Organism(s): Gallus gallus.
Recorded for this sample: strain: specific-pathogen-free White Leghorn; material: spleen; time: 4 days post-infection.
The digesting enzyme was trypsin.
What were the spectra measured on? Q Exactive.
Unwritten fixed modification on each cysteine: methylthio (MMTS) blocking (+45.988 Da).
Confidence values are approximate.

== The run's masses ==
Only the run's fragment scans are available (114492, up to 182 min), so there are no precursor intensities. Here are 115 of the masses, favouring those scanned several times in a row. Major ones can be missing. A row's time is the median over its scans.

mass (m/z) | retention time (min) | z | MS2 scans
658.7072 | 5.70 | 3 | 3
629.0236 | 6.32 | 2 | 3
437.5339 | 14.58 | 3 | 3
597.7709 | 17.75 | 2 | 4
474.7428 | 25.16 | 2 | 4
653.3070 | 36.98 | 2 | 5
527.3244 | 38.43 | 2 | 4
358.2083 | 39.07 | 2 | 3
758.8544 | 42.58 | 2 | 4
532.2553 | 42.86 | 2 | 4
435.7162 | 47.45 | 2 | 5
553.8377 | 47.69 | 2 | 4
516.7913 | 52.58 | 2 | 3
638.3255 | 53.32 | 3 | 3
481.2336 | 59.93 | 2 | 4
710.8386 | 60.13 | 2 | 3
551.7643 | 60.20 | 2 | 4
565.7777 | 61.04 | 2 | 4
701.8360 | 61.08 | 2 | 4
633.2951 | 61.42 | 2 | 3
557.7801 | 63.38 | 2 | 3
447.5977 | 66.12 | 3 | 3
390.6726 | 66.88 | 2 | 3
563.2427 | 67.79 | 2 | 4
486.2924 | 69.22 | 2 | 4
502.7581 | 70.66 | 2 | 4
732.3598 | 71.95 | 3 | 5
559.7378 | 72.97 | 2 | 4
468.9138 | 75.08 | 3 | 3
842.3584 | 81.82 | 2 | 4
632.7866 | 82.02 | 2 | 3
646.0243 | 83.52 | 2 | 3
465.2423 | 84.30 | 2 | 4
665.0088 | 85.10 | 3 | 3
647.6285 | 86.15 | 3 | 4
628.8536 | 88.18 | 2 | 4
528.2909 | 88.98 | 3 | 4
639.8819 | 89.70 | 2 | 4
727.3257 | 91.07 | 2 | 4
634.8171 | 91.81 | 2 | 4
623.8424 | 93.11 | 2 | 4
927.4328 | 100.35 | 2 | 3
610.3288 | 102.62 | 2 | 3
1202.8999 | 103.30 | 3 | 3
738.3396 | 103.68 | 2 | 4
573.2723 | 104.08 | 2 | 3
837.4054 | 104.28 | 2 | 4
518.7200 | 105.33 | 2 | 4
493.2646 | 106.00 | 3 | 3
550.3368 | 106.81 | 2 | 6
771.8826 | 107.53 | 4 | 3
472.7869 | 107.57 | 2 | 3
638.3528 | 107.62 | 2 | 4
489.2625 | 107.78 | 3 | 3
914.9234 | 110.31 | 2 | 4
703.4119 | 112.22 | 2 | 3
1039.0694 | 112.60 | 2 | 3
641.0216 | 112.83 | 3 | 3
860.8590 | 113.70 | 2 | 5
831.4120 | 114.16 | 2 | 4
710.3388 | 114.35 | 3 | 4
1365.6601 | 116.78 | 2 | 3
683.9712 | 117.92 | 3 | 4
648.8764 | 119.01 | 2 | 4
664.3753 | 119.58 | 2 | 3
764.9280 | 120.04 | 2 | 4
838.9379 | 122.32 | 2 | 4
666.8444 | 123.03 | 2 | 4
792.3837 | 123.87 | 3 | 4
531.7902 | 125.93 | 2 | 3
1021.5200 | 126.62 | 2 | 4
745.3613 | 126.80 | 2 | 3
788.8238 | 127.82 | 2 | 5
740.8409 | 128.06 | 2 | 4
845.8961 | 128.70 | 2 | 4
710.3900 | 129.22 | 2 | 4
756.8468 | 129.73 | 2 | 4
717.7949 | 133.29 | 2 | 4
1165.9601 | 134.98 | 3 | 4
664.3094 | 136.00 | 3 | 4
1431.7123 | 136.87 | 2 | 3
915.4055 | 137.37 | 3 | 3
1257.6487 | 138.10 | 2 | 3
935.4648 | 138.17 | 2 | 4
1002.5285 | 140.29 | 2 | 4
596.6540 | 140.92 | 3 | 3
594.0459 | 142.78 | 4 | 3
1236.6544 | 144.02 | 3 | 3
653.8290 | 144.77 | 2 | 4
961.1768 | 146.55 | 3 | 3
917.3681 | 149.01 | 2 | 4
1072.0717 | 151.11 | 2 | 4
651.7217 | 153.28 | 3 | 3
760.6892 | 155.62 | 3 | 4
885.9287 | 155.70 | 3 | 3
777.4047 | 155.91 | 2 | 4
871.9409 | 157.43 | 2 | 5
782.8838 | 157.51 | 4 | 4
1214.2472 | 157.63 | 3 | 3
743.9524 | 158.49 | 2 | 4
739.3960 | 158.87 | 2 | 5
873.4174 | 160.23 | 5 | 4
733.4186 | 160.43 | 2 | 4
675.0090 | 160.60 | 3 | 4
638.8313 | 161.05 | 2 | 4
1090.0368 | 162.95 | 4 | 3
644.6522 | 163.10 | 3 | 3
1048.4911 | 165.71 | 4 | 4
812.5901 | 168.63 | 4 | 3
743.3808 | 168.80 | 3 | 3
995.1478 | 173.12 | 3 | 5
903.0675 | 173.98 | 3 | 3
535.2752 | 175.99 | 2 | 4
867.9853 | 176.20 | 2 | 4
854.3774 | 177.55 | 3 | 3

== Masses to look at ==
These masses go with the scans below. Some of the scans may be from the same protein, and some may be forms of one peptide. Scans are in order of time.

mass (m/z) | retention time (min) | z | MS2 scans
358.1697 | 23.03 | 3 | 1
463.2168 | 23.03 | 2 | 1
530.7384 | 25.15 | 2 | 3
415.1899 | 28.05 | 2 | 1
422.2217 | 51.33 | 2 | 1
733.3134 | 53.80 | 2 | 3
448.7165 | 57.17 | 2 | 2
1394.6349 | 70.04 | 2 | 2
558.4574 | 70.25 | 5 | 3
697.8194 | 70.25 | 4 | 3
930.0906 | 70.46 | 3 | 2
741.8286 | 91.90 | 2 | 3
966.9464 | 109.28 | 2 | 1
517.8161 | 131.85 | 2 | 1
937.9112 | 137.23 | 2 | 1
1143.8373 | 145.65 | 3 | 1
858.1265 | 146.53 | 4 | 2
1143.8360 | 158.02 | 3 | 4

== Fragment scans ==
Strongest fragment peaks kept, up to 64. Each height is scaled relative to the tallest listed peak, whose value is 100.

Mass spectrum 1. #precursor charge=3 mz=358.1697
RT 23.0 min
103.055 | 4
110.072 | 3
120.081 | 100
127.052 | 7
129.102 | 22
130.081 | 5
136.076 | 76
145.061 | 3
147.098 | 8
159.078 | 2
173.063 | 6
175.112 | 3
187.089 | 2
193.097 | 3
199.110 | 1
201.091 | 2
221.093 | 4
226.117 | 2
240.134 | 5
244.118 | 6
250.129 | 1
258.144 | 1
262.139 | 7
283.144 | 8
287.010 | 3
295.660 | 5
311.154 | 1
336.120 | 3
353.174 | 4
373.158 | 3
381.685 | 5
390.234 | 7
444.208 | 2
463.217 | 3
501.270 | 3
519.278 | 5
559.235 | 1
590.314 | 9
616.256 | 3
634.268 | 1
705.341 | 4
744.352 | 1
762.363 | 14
Peak identities: y2 +DK = 262.139; y3 +K = 390.234; y4 +E = 519.278; y5 +A = 590.314; y5^2 = 295.660; y6 +D = 705.341; y6^2 = 353.174; y7 +G = 762.363; y7^2 = 381.685; y8^2 +Y = 463.217; y1-H2O = 129.102; y4-H2O = 501.270; y7-H2O = 744.352; a2 = 283.144; YG-CO internal = 193.097; YG internal = 221.093; EK-H2O internal = 240.134; EK internal = 258.144; YGD internal = 336.120; DAEK internal = 444.208; F immonium = 120.081; Y immonium = 136.076
Ranking:
  FYGDAEKDK	very high

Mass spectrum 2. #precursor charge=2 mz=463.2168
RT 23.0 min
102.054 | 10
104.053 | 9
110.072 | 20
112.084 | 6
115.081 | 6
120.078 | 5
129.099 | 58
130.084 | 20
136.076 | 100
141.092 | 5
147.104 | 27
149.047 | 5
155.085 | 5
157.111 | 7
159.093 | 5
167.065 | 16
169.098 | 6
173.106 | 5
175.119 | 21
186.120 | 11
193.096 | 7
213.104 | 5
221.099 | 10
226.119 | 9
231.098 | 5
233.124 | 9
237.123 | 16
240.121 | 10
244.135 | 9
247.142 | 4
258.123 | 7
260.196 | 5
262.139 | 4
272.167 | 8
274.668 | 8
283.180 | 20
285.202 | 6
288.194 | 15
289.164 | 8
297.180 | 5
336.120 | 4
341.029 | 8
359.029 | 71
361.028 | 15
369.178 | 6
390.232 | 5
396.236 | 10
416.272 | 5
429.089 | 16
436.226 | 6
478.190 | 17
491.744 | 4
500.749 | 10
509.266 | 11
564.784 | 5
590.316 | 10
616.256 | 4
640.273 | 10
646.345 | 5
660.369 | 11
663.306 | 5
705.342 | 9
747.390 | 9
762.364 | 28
Against scan 1, the neutral mass is about 147.07 Da lighter. Shared peaks include that scan's y2, y3, y5, y6 and y7.
Peak identities: y2 +DK = 262.139; y3 +K = 390.232; y5 +AE = 590.316; y6 +D = 705.342; y7 +G = 762.364; b3 +YGD = 336.120; y1-NH3 = 130.084; a2 = 193.096; E immonium = 102.054; Y immonium = 136.076
Ranking:
  YGDAEKDK	moderate

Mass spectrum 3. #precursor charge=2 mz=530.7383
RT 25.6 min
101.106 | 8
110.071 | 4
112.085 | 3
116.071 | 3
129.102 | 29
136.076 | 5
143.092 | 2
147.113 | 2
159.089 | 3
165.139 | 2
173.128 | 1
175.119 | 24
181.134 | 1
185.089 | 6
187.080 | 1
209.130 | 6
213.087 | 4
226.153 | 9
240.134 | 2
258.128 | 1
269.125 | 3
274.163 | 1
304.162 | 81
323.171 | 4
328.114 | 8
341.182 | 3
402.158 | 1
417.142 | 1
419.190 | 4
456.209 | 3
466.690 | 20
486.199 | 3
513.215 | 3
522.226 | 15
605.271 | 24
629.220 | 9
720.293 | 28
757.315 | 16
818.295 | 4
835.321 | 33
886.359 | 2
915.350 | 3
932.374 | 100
Peak identities: y1 +R = 175.119; y2 +E = 304.162; y3 +D = 419.190; y4 +W = 605.271; y5 +D = 720.293; y6 +D = 835.321; y7 +P = 932.374; y7^2 = 466.690; b2 +KP = 226.153; b3 +D = 341.182; b4 +D = 456.209; b6 +WD = 757.315; b7 +E = 886.359; y3-NH3 = 402.158; y6-NH3 = 818.295; y7-NH3 = 915.350; b2-NH3 = 209.130; b3-H2O = 323.171; a1 = 101.106; p-NH3^2 = 522.226; PD internal = 213.087; PDD internal = 328.114; DDW internal = 417.142; PDDWD internal = 629.220; W immonium = 159.089
Ranking:
  KPDDWDER	very high

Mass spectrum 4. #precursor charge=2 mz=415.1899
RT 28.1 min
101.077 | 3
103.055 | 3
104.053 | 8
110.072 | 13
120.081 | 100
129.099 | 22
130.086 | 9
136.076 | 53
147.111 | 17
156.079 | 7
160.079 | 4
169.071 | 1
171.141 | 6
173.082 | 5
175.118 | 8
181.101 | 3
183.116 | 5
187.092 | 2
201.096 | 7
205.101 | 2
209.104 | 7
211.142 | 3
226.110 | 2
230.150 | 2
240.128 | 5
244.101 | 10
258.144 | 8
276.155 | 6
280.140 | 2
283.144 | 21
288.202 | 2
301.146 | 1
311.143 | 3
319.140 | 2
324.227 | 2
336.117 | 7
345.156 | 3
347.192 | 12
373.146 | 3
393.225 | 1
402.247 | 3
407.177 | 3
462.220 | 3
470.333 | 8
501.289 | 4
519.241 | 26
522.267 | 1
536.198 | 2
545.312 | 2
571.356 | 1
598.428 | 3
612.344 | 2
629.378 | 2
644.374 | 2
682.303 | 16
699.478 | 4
Against scan 1, this peptide measures about 243.12 Da lighter. Shifted by that mass: that scan's y3 to 147.111 (y1 here), y4 to 276.155 (y2 here), y5 to 347.192 (y3 here), y6 to 462.220 (y4 here), y7 to 519.241 (y5 here).
Peak identities: y1 +K = 147.111; y2 +E = 276.155; y3 +A = 347.192; y4 +D = 462.220; y5 +G = 519.241; y6 +Y = 682.303; y1-NH3 = 130.086; y2-H2O = 258.144; a2 = 283.144; YGD internal = 336.117; F immonium = 120.081; Y immonium = 136.076
Ranking:
  FYGDAEK	very high

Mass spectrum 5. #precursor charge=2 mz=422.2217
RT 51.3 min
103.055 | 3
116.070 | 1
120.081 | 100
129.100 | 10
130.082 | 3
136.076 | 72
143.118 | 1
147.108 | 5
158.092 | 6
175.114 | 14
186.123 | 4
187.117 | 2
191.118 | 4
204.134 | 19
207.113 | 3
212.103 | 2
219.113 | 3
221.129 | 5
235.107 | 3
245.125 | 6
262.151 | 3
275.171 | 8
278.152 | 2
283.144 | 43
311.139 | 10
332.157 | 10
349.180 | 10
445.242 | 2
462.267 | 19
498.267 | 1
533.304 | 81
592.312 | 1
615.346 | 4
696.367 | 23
Peak identities: y2 +SR = 262.151; y3 +S = 349.180; y4 +L = 462.267; y5 +A = 533.304; y6 +Y = 696.367; b2 +FY = 311.139; y1-NH3 = 158.092; y2-NH3 = 245.125; y3-NH3 = 332.157; y4-NH3 = 445.242; a2 = 283.144; YA-CO internal = 207.113; YA internal = 235.107; F immonium = 120.081; Y immonium = 136.076
Ranking:
  FYALSSR	very high

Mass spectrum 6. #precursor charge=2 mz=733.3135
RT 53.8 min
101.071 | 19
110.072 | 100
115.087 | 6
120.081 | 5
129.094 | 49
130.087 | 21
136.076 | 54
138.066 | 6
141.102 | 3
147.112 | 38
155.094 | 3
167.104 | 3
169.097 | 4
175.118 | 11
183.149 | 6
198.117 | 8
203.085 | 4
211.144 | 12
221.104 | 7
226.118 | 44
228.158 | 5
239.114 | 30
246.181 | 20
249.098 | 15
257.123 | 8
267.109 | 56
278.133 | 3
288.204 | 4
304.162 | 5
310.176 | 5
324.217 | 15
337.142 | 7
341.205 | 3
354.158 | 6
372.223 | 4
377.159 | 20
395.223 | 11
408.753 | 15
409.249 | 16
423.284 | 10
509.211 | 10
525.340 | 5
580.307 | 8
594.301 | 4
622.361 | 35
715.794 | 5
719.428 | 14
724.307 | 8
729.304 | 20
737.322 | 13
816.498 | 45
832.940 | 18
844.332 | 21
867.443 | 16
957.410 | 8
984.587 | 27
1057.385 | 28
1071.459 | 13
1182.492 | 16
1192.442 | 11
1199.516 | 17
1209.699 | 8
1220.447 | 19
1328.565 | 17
Peak identities: y1 +K = 147.112; y2 +V = 246.181; y3 +Y = 409.249; y6 +GGG = 580.307; y7 +C = 729.304; y8 +D = 844.332; y9 +I = 957.410; y10 +N = 1071.459; y11 +Q = 1199.516; y12 +E = 1328.565; b2 +HE = 267.109; b4 +QN = 509.211; b6 +ID = 737.322; b10 = 1057.385; b11 +Y = 1220.447; y1-NH3 = 130.087; y11-NH3 = 1182.492; b2-H2O = 249.098; b3-H2O = 377.159; a2 = 239.114; p-H2O^2 = 724.307; Q immonium = 101.071; H immonium = 110.072; Y immonium = 136.076
Ranking:
  HEQNIDCGGGYVK	very high

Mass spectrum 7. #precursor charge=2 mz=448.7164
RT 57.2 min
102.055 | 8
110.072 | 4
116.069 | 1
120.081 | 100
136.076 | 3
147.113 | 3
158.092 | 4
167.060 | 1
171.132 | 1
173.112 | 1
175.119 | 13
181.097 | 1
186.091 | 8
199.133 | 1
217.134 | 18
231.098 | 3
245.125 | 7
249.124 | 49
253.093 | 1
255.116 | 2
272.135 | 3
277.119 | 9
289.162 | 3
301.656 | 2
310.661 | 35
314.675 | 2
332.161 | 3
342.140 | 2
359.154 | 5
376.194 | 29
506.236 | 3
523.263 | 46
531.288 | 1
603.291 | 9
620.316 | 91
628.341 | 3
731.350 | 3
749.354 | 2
Peak identities: y1 +R = 175.119; y2 +N = 289.162; y3 +S = 376.194; y4 +F = 523.263; y5 +P = 620.316; y5^2 = 310.661; y6 +E = 749.354; b2 +FE = 277.119; y1-NH3 = 158.092; y2-NH3 = 272.135; y4-NH3 = 506.236; y5-NH3 = 603.291; y5-H2O^2 = 301.656; y6-H2O = 731.350; a2 = 249.124; PFS internal = 332.161; E immonium = 102.055; F immonium = 120.081
Ranking:
  FEPFSNR	very high

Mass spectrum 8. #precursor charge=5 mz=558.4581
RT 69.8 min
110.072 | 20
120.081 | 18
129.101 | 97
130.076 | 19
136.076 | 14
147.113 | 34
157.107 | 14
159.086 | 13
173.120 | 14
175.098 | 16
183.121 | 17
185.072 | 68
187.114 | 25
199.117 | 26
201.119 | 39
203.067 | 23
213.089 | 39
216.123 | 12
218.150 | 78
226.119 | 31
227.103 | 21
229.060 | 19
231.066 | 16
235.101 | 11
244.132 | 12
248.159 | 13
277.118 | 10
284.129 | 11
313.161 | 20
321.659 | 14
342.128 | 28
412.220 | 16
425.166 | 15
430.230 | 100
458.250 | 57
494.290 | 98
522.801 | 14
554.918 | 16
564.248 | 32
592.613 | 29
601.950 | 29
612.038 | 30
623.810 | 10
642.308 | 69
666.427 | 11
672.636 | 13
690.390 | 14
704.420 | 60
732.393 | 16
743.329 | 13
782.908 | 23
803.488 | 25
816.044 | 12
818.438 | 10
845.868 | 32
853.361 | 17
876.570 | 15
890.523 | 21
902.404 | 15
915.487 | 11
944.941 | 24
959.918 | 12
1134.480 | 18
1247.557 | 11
Peak identities: y1 +K = 147.113; y2 +A = 218.150; y4 +PD = 430.230; y6 +PD = 642.308; y6^2 = 321.659; y16^2 = 944.941; y1-H2O = 129.101; y4-H2O = 412.220; DPE internal = 342.128; PDPD internal = 425.166; H immonium = 110.072
Ranking:
  IDDPEDSKPEDWDKPEHIPDPDAK	low

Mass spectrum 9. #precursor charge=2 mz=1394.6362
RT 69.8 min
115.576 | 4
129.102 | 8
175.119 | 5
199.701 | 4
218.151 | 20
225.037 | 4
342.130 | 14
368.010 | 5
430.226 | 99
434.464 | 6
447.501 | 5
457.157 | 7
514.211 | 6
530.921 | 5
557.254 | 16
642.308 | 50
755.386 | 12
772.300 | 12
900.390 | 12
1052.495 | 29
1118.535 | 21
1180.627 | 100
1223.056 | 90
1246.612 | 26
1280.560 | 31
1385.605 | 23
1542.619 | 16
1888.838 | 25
Peak identities: y2 +AK = 218.151; y4 +PD = 430.226; y6 +PD = 642.308; y7 +I = 755.386; y10 +PEH = 1118.535; y11 +K = 1246.612; y16 = 1888.838; y18^2 +SK = 1052.495; y21^2 +PED = 1223.056; y22^2 +D = 1280.560; b7 = 772.300; b8 +K = 900.390; b13 = 1542.619; y1-H2O = 129.102; p-H2O^2 = 1385.605; DPE internal = 342.130; DDPE internal = 457.157; PEDSK internal = 557.254
Ranking:
  IDDPEDSKPEDWDKPEHIPDPDAK	high

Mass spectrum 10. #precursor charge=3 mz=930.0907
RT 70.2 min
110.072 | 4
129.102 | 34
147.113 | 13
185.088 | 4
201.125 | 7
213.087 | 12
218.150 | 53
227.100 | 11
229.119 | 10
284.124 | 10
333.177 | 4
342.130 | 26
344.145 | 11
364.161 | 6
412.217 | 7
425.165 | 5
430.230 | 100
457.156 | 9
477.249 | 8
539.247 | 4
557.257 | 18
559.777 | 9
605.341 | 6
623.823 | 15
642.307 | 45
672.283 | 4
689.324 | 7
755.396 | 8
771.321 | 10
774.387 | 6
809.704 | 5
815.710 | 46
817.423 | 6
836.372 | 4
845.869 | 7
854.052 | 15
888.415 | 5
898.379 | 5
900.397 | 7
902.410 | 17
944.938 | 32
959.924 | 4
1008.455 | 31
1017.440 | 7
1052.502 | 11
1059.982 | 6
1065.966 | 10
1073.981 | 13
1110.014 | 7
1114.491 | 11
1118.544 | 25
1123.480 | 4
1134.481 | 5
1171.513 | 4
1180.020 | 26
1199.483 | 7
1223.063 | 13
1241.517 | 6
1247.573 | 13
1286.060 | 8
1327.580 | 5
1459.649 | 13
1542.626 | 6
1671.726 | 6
Same neutral mass as scan 9, at another charge and at about the same time. The peaks in common include that scan's b13, y2, y4, y6, y7, y10, y18^2 and y21^2.
Peak identities: y1 +K = 147.113; y2 +A = 218.150; y3 +D = 333.177; y4 +P = 430.230; y6 +PD = 642.307; y7 +I = 755.396; y10 +PEH = 1118.544; y10^2 = 559.777; y11^2 +K = 623.823; y16^2 = 944.938; y18^2 +SK = 1052.502; y19^2 +D = 1110.014; y21^2 +PE = 1223.063; y21^3 = 815.710; y22^3 +D = 854.052; b2 +ID = 229.119; b3 +D = 344.145; b8 = 900.397; b11 +PED = 1241.517; b13 +WD = 1542.626; b17^2 = 1017.440; b18^2 +I = 1073.981; b20^2 +PD = 1180.020; b22^2 +PD = 1286.060; y1-H2O = 129.102; y4-H2O = 412.217; b20-NH3^2 = 1171.513; a2 = 201.125; DP internal = 213.087; PDA internal = 284.124; DPE internal = 342.130; PEH internal = 364.161; PDPD internal = 425.165; DDPE internal = 457.156; PEHI internal = 477.249; PEDSK internal = 557.257; PEHIPD internal = 689.324; H immonium = 110.072
Ranking:
  IDDPEDSKPEDWDKPEHIPDPDAK	very high

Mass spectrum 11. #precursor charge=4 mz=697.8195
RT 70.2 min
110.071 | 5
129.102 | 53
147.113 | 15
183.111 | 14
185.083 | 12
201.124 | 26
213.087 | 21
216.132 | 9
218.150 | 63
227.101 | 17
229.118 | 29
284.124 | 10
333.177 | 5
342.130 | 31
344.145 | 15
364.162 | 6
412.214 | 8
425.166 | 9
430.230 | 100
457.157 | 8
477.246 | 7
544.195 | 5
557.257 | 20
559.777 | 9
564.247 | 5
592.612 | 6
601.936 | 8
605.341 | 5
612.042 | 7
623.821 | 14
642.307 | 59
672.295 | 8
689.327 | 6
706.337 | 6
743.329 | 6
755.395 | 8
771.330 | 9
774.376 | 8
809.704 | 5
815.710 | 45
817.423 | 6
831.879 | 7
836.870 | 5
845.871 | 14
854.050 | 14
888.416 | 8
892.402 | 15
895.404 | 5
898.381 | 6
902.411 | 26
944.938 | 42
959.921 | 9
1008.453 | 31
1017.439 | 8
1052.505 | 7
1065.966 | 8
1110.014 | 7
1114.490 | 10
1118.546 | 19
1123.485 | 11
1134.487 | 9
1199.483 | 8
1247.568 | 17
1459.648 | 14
The same neutral mass as scan 10, at another charge and at about the same time. The peaks in common include scan 10's y10, y10^2, y11^2, y16^2, y18^2, y19^2, y21^3 and y22^3.
Peak identities: y1 +K = 147.113; y2 +A = 218.150; y3 +D = 333.177; y4 +P = 430.230; y6 +PD = 642.307; y7 +I = 755.395; y10 +PEH = 1118.546; y10^2 = 559.777; y11^2 +K = 623.821; y13^2 +WD = 774.376; y16^2 +PED = 944.938; y18^2 +SK = 1052.505; y19^2 +D = 1110.014; y21^3 +PE = 815.710; y22^3 +D = 854.050; y23^3 +D = 892.402; b2 +ID = 229.118; b3 +D = 344.145; b17^2 = 1017.439; y1-H2O = 129.102; y4-H2O = 412.214; a2 = 201.124; DP internal = 213.087; SK internal = 216.132; PE internal = 227.101; PDA internal = 284.124; DPE internal = 342.130; PEH internal = 364.162; PDPD internal = 425.166; DDPE internal = 457.157; PEHI internal = 477.246; PEDSK internal = 557.257; PEHIPD internal = 689.327; PEDWDK internal = 771.330; H immonium = 110.071
Ranking:
  IDDPEDSKPEDWDKPEHIPDPDAK	very high

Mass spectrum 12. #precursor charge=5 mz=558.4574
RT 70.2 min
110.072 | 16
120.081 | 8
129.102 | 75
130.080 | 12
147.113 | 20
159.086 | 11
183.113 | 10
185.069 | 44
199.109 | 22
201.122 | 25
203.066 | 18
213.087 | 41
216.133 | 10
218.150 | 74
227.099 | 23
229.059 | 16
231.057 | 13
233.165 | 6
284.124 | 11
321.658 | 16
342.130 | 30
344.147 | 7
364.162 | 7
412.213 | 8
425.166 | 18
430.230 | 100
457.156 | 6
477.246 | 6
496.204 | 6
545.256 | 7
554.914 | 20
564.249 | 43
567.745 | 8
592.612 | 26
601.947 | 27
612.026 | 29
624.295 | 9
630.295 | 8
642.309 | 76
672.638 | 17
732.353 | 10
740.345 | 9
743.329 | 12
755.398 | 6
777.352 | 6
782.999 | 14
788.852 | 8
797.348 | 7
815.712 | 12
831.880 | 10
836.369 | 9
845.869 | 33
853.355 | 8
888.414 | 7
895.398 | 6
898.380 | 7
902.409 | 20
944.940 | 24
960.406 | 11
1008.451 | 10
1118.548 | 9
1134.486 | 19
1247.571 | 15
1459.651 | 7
The same neutral mass as scan 10, in a different charge state and at about the same time. Shared peaks include that scan's y1, y2, y4, y6, y7, y10, y16^2 and y21^3.
Peak identities: y1 +K = 147.113; y2 +A = 218.150; y4 +PD = 430.230; y5 +D = 545.256; y6 +P = 642.309; y6^2 = 321.658; y7 +I = 755.398; y10 +PEH = 1118.548; y16^2 = 944.940; y16^3 = 630.295; y19^3 +DSK = 740.345; y21^3 +PE = 815.712; b3 +IDD = 344.147; y1-H2O = 129.102; y6-H2O = 624.295; a2 = 201.122; PDA internal = 284.124; DPE internal = 342.130; PEH internal = 364.162; PDPD internal = 425.166; DDPE internal = 457.156; PEHI internal = 477.246; PDPDA internal = 496.204; H immonium = 110.072
Ranking:
  IDDPEDSKPEDWDKPEHIPDPDAK	high

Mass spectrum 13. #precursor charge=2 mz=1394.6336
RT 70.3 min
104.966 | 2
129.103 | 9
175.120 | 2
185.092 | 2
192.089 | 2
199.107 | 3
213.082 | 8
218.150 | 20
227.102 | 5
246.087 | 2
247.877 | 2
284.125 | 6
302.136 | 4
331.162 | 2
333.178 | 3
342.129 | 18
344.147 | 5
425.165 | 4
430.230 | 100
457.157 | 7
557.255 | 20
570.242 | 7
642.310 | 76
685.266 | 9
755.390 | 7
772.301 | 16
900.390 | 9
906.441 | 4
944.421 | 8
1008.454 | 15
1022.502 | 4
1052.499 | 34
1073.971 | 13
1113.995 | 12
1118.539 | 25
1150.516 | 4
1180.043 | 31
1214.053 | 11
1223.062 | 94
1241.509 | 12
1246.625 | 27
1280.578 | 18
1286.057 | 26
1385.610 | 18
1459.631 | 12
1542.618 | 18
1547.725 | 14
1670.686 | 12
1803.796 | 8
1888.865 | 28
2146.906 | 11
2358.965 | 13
Same neutral mass as scan 12, at another charge and at about the same time. Recurring here: that scan's b3, y2, y4, y6, y7 and y10.
Peak identities: y2 +AK = 218.150; y3 +D = 333.178; y4 +P = 430.230; y6 +PD = 642.310; y7 +I = 755.390; y10 +PEH = 1118.539; y11 +K = 1246.625; y13 +WD = 1547.725; y16 +PED = 1888.865; y18^2 +SK = 1052.499; y21^2 +PED = 1223.062; y22^2 +D = 1280.578; b3 +IDD = 344.147; b5 +PE = 570.242; b6 +D = 685.266; b7 +S = 772.301; b8 +K = 900.390; b11 +PED = 1241.509; b13 +WD = 1542.618; b14 +K = 1670.686; b18^2 = 1073.971; b20^2 +PD = 1180.043; b22^2 +PD = 1286.057; y1-H2O = 129.103; y21-H2O^2 = 1214.053; b17-H2O^2 = 1008.454; b19-NH3^2 = 1113.995; p-H2O^2 = 1385.610; PE-CO internal = 199.107; PE internal = 227.102; PDA internal = 284.125; DSK internal = 331.162; DPE internal = 342.129; PDPD internal = 425.165; DDPE internal = 457.157; PEDSK internal = 557.255
Ranking:
  IDDPEDSKPEDWDKPEHIPDPDAK	very high

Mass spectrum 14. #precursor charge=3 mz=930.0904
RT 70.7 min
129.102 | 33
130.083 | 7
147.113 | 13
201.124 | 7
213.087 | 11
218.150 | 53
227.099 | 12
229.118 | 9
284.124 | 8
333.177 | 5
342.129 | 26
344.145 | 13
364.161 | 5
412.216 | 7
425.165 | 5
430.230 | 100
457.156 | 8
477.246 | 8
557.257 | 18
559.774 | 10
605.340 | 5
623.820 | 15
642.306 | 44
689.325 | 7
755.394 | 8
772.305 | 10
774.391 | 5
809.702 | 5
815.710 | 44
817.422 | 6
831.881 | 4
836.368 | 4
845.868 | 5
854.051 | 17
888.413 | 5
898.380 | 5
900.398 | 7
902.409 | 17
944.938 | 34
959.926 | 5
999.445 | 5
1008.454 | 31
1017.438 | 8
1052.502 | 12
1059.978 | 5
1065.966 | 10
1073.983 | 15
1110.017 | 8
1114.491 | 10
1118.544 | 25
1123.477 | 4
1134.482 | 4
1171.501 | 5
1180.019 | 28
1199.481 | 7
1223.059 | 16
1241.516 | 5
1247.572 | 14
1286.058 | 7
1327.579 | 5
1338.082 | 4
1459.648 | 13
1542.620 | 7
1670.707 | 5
Same neutral mass as scan 11, in a different charge state and at about the same time. The peaks in common include that scan's y10, y10^2, y11^2, y16^2, y18^2, y19^2, y21^3 and y22^3.
Peak identities: y1 +K = 147.113; y2 +A = 218.150; y3 +D = 333.177; y4 +P = 430.230; y6 +PD = 642.306; y7 +I = 755.394; y10 +PEH = 1118.544; y10^2 = 559.774; y11^2 +K = 623.820; y16^2 = 944.938; y18^2 +SK = 1052.502; y19^2 +D = 1110.017; y21^2 +PE = 1223.059; y21^3 = 815.710; y22^3 +D = 854.051; y23^2 +D = 1338.082; b2 +ID = 229.118; b3 +D = 344.145; b7 = 772.305; b8 +K = 900.398; b11 +PED = 1241.516; b13 +WD = 1542.620; b14 +K = 1670.707; b17^2 +PEH = 1017.438; b18^2 +I = 1073.983; b20^2 +PD = 1180.019; b22^2 +PD = 1286.058; y1-H2O = 129.102; y4-H2O = 412.216; b20-NH3^2 = 1171.501; a2 = 201.124; DP internal = 213.087; PDA internal = 284.124; DPE internal = 342.129; PEH internal = 364.161; PDPD internal = 425.165; DDPE internal = 457.156; PEHI internal = 477.246; PEDSK internal = 557.257; PEHIPD internal = 689.325
Ranking:
  IDDPEDSKPEDWDKPEHIPDPDAK	very high

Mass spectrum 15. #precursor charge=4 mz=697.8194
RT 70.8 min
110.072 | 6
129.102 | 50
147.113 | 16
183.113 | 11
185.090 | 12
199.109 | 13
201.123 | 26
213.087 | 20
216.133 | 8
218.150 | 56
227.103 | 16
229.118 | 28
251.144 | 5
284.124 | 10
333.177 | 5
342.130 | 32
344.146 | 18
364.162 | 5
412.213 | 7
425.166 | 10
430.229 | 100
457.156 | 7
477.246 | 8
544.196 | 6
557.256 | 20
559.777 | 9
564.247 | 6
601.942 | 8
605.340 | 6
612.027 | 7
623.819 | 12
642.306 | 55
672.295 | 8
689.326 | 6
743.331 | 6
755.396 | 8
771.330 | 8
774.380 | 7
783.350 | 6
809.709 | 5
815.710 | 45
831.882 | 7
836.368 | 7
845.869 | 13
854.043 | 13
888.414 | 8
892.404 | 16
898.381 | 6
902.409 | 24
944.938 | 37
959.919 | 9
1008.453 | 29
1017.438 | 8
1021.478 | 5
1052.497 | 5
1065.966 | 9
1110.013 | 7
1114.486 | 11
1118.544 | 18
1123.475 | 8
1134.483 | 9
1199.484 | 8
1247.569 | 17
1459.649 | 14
The same precursor as scan 11. Shared peaks include scan 11's y11^2, y13^2, y16^2, y18^2, y19^2, y21^3, y22^3 and y23^3.
Peak identities: y1 +K = 147.113; y2 +A = 218.150; y3 +D = 333.177; y4 +P = 430.229; y6 +PD = 642.306; y7 +I = 755.396; y9 +EH = 1021.478; y10 +P = 1118.544; y10^2 = 559.777; y11^2 +K = 623.819; y13^2 +WD = 774.380; y14^2 +D = 831.882; y16^2 +PE = 944.938; y18^2 +SK = 1052.497; y19^2 +D = 1110.013; y20^3 +E = 783.350; y21^3 +P = 815.710; y22^3 +D = 854.043; y23^3 +D = 892.404; b2 +ID = 229.118; b3 +D = 344.146; b17^2 = 1017.438; y1-H2O = 129.102; y4-H2O = 412.213; a2 = 201.123; PE-CO internal = 199.109; DP internal = 213.087; SK internal = 216.133; PE internal = 227.103; PDA internal = 284.124; DPE internal = 342.130; PEH internal = 364.162; PDPD internal = 425.166; DDPE internal = 457.156; PEHI internal = 477.246; PEDSK internal = 557.256; PEHIPD internal = 689.326; PEDWDK internal = 771.330; H immonium = 110.072
Ranking:
  IDDPEDSKPEDWDKPEHIPDPDAK	very high

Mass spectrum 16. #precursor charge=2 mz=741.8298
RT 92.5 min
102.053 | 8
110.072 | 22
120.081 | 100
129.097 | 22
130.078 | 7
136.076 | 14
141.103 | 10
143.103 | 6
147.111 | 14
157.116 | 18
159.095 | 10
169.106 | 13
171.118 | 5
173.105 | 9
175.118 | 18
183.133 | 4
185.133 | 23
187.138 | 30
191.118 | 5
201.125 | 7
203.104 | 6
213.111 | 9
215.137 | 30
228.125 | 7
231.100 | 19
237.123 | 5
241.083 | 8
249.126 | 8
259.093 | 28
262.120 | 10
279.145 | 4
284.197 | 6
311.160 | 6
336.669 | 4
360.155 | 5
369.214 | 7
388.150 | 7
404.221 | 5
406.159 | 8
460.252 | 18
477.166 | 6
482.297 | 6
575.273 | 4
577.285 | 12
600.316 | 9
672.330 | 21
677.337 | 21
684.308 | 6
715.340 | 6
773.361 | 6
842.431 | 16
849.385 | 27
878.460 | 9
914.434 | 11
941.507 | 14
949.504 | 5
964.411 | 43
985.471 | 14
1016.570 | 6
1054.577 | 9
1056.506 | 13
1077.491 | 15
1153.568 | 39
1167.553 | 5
Peak identities: y1 +R = 175.118; y3 +TQ = 404.221; y5 +SW = 677.337; y7 +GD = 849.385; y8 +D = 964.411; y9 +L = 1077.491; b2 +EE = 259.093; b3 +F = 406.159; b2-H2O = 241.083; b3-H2O = 388.150; a1 = 102.053; a2 = 231.100; F immonium = 120.081; W immonium = 159.095
Ranking:
  EEFLDGDSWTQR	very high
Probable second peptide in the scan: TILPAAAQDVYYR, charge 2, m/z 740.89; its peaks: b2 = 215.137; y4 = 600.316; y5 = 715.340; y7 = 914.434; y8 = 985.471; y9 = 1056.506; y10 = 1153.568

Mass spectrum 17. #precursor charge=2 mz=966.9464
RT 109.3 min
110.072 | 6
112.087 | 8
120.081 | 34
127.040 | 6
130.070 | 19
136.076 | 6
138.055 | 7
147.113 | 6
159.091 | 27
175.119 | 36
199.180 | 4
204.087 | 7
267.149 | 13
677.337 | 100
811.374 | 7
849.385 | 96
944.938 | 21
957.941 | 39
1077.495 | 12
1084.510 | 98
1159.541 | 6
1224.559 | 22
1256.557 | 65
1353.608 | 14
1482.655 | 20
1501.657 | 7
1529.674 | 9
Relative to scan 16, this peptide measures about 450.23 Da heavier. Recurring here: that scan's y1, y5, y7 and y9.
Peak identities: y1 +R = 175.119; y5 = 677.337; y7 +GD = 849.385; y9 +LD = 1077.495; y10 +F = 1224.559; y11 +E = 1353.608; y12 +E = 1482.655; b8 = 1084.510; b10 +GD = 1256.557; b12 +SW = 1529.674; y13-NH3^2 = 811.374; a2 = 267.149; p-H2O^2 = 957.941; R-NH3 immonium = 112.087; F immonium = 120.081; W immonium = 159.091
Ranking:
  FFREEFLDGDSWTQR	very high

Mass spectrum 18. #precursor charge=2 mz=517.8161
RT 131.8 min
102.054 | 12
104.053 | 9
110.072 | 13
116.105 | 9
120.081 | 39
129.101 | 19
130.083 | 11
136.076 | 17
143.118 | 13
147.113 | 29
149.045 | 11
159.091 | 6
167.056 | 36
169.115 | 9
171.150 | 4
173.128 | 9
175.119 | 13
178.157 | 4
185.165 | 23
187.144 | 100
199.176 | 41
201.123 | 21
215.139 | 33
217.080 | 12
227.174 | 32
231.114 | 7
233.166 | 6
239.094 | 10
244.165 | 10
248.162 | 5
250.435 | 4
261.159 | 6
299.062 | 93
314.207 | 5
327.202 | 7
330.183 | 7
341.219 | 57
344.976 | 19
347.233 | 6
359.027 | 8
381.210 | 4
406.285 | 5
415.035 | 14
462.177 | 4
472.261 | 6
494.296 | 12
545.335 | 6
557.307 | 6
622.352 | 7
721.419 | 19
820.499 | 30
Peak identities: y1 +K = 147.113; y3 +TV = 347.233; y4 +F = 494.296; y5 +Q = 622.352; y6 +V = 721.419; y7 +V = 820.499; b2 +TL = 215.139; b3 +V = 314.207; y1-H2O = 129.101; a2 = 187.144; VVQ internal = 327.202; F immonium = 120.081
Ranking:
  TLVVQFTVK	very high

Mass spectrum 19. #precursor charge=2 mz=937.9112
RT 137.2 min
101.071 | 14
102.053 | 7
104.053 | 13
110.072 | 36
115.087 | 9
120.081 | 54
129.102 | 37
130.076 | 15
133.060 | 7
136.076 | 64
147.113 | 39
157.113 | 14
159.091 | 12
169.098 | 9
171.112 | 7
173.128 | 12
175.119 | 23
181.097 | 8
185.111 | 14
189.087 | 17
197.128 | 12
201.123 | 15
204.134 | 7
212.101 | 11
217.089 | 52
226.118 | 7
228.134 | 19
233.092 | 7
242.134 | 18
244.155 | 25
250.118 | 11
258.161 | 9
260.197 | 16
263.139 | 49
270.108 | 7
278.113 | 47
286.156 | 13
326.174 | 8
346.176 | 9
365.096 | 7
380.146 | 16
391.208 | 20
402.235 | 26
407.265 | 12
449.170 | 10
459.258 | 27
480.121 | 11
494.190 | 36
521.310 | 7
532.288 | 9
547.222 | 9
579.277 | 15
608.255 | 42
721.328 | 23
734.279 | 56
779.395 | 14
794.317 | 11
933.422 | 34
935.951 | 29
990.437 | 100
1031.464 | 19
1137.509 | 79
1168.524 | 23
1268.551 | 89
Peak identities: y1 +K = 147.113; y4 +PGT = 402.235; y5 +G = 459.258; y6 +C = 608.255; y9 +PDI = 933.422; y10 +G = 990.437; y11 +F = 1137.509; y12 +M = 1268.551; b3 +SEY = 380.146; b4 +N = 494.190; y1-H2O = 129.102; a2 = 189.087; NI internal = 228.134; YN-CO internal = 250.118; GPD internal = 270.108; YN internal = 278.113; PDI internal = 326.174; M immonium = 104.053; F immonium = 120.081; Y immonium = 136.076
Ranking:
  SEYNIMFGPDICGPGTK	very high

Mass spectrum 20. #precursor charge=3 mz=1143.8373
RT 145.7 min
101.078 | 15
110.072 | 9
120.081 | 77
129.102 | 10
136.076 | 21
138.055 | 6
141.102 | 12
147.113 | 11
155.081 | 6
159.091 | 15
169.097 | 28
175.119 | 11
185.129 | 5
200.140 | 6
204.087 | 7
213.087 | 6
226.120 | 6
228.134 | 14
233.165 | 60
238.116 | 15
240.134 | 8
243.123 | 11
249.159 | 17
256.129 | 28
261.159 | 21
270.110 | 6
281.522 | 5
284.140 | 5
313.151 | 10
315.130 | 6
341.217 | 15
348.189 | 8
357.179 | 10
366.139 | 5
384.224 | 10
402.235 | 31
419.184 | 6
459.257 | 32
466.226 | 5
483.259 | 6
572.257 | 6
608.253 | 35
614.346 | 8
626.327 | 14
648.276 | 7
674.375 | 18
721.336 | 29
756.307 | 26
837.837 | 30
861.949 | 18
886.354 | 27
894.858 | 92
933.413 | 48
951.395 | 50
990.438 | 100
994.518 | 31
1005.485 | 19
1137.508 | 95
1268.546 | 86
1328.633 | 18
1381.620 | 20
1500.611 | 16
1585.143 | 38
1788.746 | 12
Relative to scan 19, the neutral mass is about 1554.68 Da heavier. Recurring here: scan 19's y1, y4, y5, y6, y9, y10, y11 and y12.
Peak identities: y1 +K = 147.113; y4 +PGT = 402.235; y5 +G = 459.257; y6 +C = 608.253; y7 +I = 721.336; y9 +PD = 933.413; y10 +G = 990.438; y11 +F = 1137.508; y12 +M = 1268.546; y13 +I = 1381.620; b2 +LF = 261.159; y1-H2O = 129.102; y4-H2O = 384.224; a2 = 233.165; PA-CO internal = 141.102; GP internal = 155.081; PA internal = 169.097; LN-CO internal = 200.140; PD internal = 213.087; LN internal = 228.134; PAS internal = 256.129; GPD internal = 270.110; GPGT internal = 313.151; PASLN internal = 483.259; H immonium = 110.072; F immonium = 120.081; Y immonium = 136.076
Ranking:
  LFPASLNQEDMHGDSEYNIMFGPDICGPGTK	high

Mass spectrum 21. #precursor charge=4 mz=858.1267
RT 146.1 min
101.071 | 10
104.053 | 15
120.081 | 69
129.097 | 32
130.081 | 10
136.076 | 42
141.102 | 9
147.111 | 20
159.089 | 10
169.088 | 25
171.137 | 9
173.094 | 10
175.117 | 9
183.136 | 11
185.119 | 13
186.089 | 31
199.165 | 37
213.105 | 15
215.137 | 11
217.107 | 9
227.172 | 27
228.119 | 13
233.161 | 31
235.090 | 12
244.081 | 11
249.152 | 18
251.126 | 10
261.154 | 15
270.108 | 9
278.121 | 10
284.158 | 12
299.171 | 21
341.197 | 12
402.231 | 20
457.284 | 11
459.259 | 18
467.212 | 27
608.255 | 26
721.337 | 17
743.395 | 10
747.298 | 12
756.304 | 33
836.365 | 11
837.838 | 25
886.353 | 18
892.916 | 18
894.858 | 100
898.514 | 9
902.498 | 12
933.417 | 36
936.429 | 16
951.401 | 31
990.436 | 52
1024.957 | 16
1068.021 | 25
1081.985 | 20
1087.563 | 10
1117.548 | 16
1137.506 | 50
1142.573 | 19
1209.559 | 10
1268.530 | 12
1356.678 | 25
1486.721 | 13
The same neutral mass as scan 20, at another charge and at about the same time. Recurring here: scan 20's y4, y5, y6, y7, y9, y10, y11 and y12.
Peak identities: y1 +K = 147.111; y4 +PGT = 402.231; y5 +G = 459.259; y6 +C = 608.255; y7 +I = 721.337; y8 +D = 836.365; y9 +P = 933.417; y9^2 = 467.212; y10 +G = 990.436; y11 +F = 1137.506; y12 +M = 1268.530; b7 = 743.395; a2 = 233.161; GPD internal = 270.108; Q immonium = 101.071; M immonium = 104.053; F immonium = 120.081; Y immonium = 136.076
Ranking:
  LFPASLNQEDMHGDSEYNIMFGPDICGPGTK	high

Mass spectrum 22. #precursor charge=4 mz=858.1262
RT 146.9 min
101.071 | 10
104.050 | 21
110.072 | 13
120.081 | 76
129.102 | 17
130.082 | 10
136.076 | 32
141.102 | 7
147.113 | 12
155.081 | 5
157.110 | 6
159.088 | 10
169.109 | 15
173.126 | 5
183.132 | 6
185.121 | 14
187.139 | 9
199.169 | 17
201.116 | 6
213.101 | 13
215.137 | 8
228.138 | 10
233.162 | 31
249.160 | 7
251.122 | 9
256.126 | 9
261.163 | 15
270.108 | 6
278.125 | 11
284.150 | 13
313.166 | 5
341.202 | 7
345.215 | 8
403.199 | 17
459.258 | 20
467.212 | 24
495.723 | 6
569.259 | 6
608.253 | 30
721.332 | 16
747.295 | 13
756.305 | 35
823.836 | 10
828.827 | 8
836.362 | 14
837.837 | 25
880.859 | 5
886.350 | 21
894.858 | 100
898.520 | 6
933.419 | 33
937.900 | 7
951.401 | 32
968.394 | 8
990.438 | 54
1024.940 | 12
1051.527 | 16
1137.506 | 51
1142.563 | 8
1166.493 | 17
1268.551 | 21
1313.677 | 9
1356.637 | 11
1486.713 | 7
Same precursor as scan 21. Shared peaks include scan 21's y6, y7, y8, y9, y9^2, y10, y11 and y12.
Peak identities: y1 +K = 147.113; y5 = 459.258; y6 +C = 608.253; y7 +I = 721.332; y8 +D = 836.362; y9 +P = 933.419; y9^2 = 467.212; y10 +G = 990.438; y10^2 = 495.723; y11 +F = 1137.506; y11^2 = 569.259; y12 +M = 1268.551; y17^2 = 937.900; b2 +LF = 261.163; b18^2 = 1024.940; y1-H2O = 129.102; a2 = 233.162; GP internal = 155.081; GPD internal = 270.108; FPAS internal = 403.199; Q immonium = 101.071; M immonium = 104.050; H immonium = 110.072; F immonium = 120.081; Y immonium = 136.076
Ranking:
  LFPASLNQEDMHGDSEYNIMFGPDICGPGTK	high

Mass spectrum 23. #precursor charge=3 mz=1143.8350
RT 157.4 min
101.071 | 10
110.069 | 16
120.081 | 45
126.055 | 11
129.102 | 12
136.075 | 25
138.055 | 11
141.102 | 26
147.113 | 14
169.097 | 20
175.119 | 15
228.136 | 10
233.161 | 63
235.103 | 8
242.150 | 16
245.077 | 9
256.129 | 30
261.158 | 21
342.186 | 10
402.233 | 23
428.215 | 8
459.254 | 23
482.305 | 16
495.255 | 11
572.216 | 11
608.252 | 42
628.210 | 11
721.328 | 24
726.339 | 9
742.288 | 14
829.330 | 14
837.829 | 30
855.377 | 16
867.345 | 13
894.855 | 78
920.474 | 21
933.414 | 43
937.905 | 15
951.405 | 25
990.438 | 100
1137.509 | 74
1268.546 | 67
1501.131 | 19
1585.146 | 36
The same neutral mass as scan 21, in a different charge state, but 11 min later. Shared peaks include that scan's y4, y5, y6, y7, y9, y10, y11 and y12.
Peak identities: y1 +K = 147.113; y4 +PGT = 402.233; y5 +G = 459.254; y6 +C = 608.252; y7 +I = 721.328; y9 +PD = 933.414; y10 +G = 990.438; y11 +F = 1137.509; y12 +M = 1268.546; y17^2 = 937.905; y27^2 = 1501.131; y29^2 +PA = 1585.146; b2 +LF = 261.158; y1-H2O = 129.102; a2 = 233.161; PA-CO internal = 141.102; PA internal = 169.097; LN internal = 228.136; ED internal = 245.077; PAS internal = 256.129; Q immonium = 101.071; H immonium = 110.069; F immonium = 120.081; Y immonium = 136.075
Ranking:
  LFPASLNQEDMHGDSEYNIMFGPDICGPGTK	high

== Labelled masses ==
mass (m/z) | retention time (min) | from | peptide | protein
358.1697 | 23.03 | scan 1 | FYGDAEKDK | Calreticulin (Q6EE32)
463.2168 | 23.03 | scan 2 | YGDAEKDK (uncertain) | Calreticulin (Q6EE32), if the peptide is right
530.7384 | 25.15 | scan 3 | KPDDWDER | Calreticulin (Q6EE32)
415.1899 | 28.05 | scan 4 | FYGDAEK | Calreticulin (Q6EE32)
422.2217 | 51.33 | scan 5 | FYALSSR | Calreticulin (Q6EE32)
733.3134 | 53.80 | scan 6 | HEQNIDCGGGYVK | Calreticulin (Q6EE32)
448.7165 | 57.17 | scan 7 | FEPFSNR | Calreticulin (Q6EE32)
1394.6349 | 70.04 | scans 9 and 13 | IDDPEDSKPEDWDKPEHIPDPDAK | Calreticulin (Q6EE32)
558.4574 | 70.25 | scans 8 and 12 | IDDPEDSKPEDWDKPEHIPDPDAK | Calreticulin (Q6EE32)
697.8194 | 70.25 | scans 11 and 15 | IDDPEDSKPEDWDKPEHIPDPDAK | Calreticulin (Q6EE32)
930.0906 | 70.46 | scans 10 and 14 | IDDPEDSKPEDWDKPEHIPDPDAK | Calreticulin (Q6EE32)
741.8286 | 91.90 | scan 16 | EEFLDGDSWTQR | Calreticulin (Q6EE32)
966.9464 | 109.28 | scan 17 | FFREEFLDGDSWTQR | Calreticulin (Q6EE32)
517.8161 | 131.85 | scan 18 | TLVVQFTVK | Calreticulin (Q6EE32)
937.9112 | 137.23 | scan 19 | SEYNIMFGPDICGPGTK | Calreticulin (Q6EE32)
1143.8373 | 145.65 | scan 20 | LFPASLNQEDMHGDSEYNIMFGPDICGPGTK | Calreticulin (Q6EE32)
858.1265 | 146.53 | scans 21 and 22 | LFPASLNQEDMHGDSEYNIMFGPDICGPGTK | Calreticulin (Q6EE32)
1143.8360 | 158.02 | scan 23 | LFPASLNQEDMHGDSEYNIMFGPDICGPGTK | Calreticulin (Q6EE32)

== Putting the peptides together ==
- Scans 1, 3, 4, 5, 6, 7, 9, 10, 11, 12, 13, 14, 15, 16, 17, 18, 19, 20, 21, 22 and 23: 12 peptides of Calreticulin (Q6EE32). These scans cover residues 24-38, 58-66, 76-89, 92-144, 217-224 and 227-250 of its 404 residues. Scans 2 and 8 may belong here too.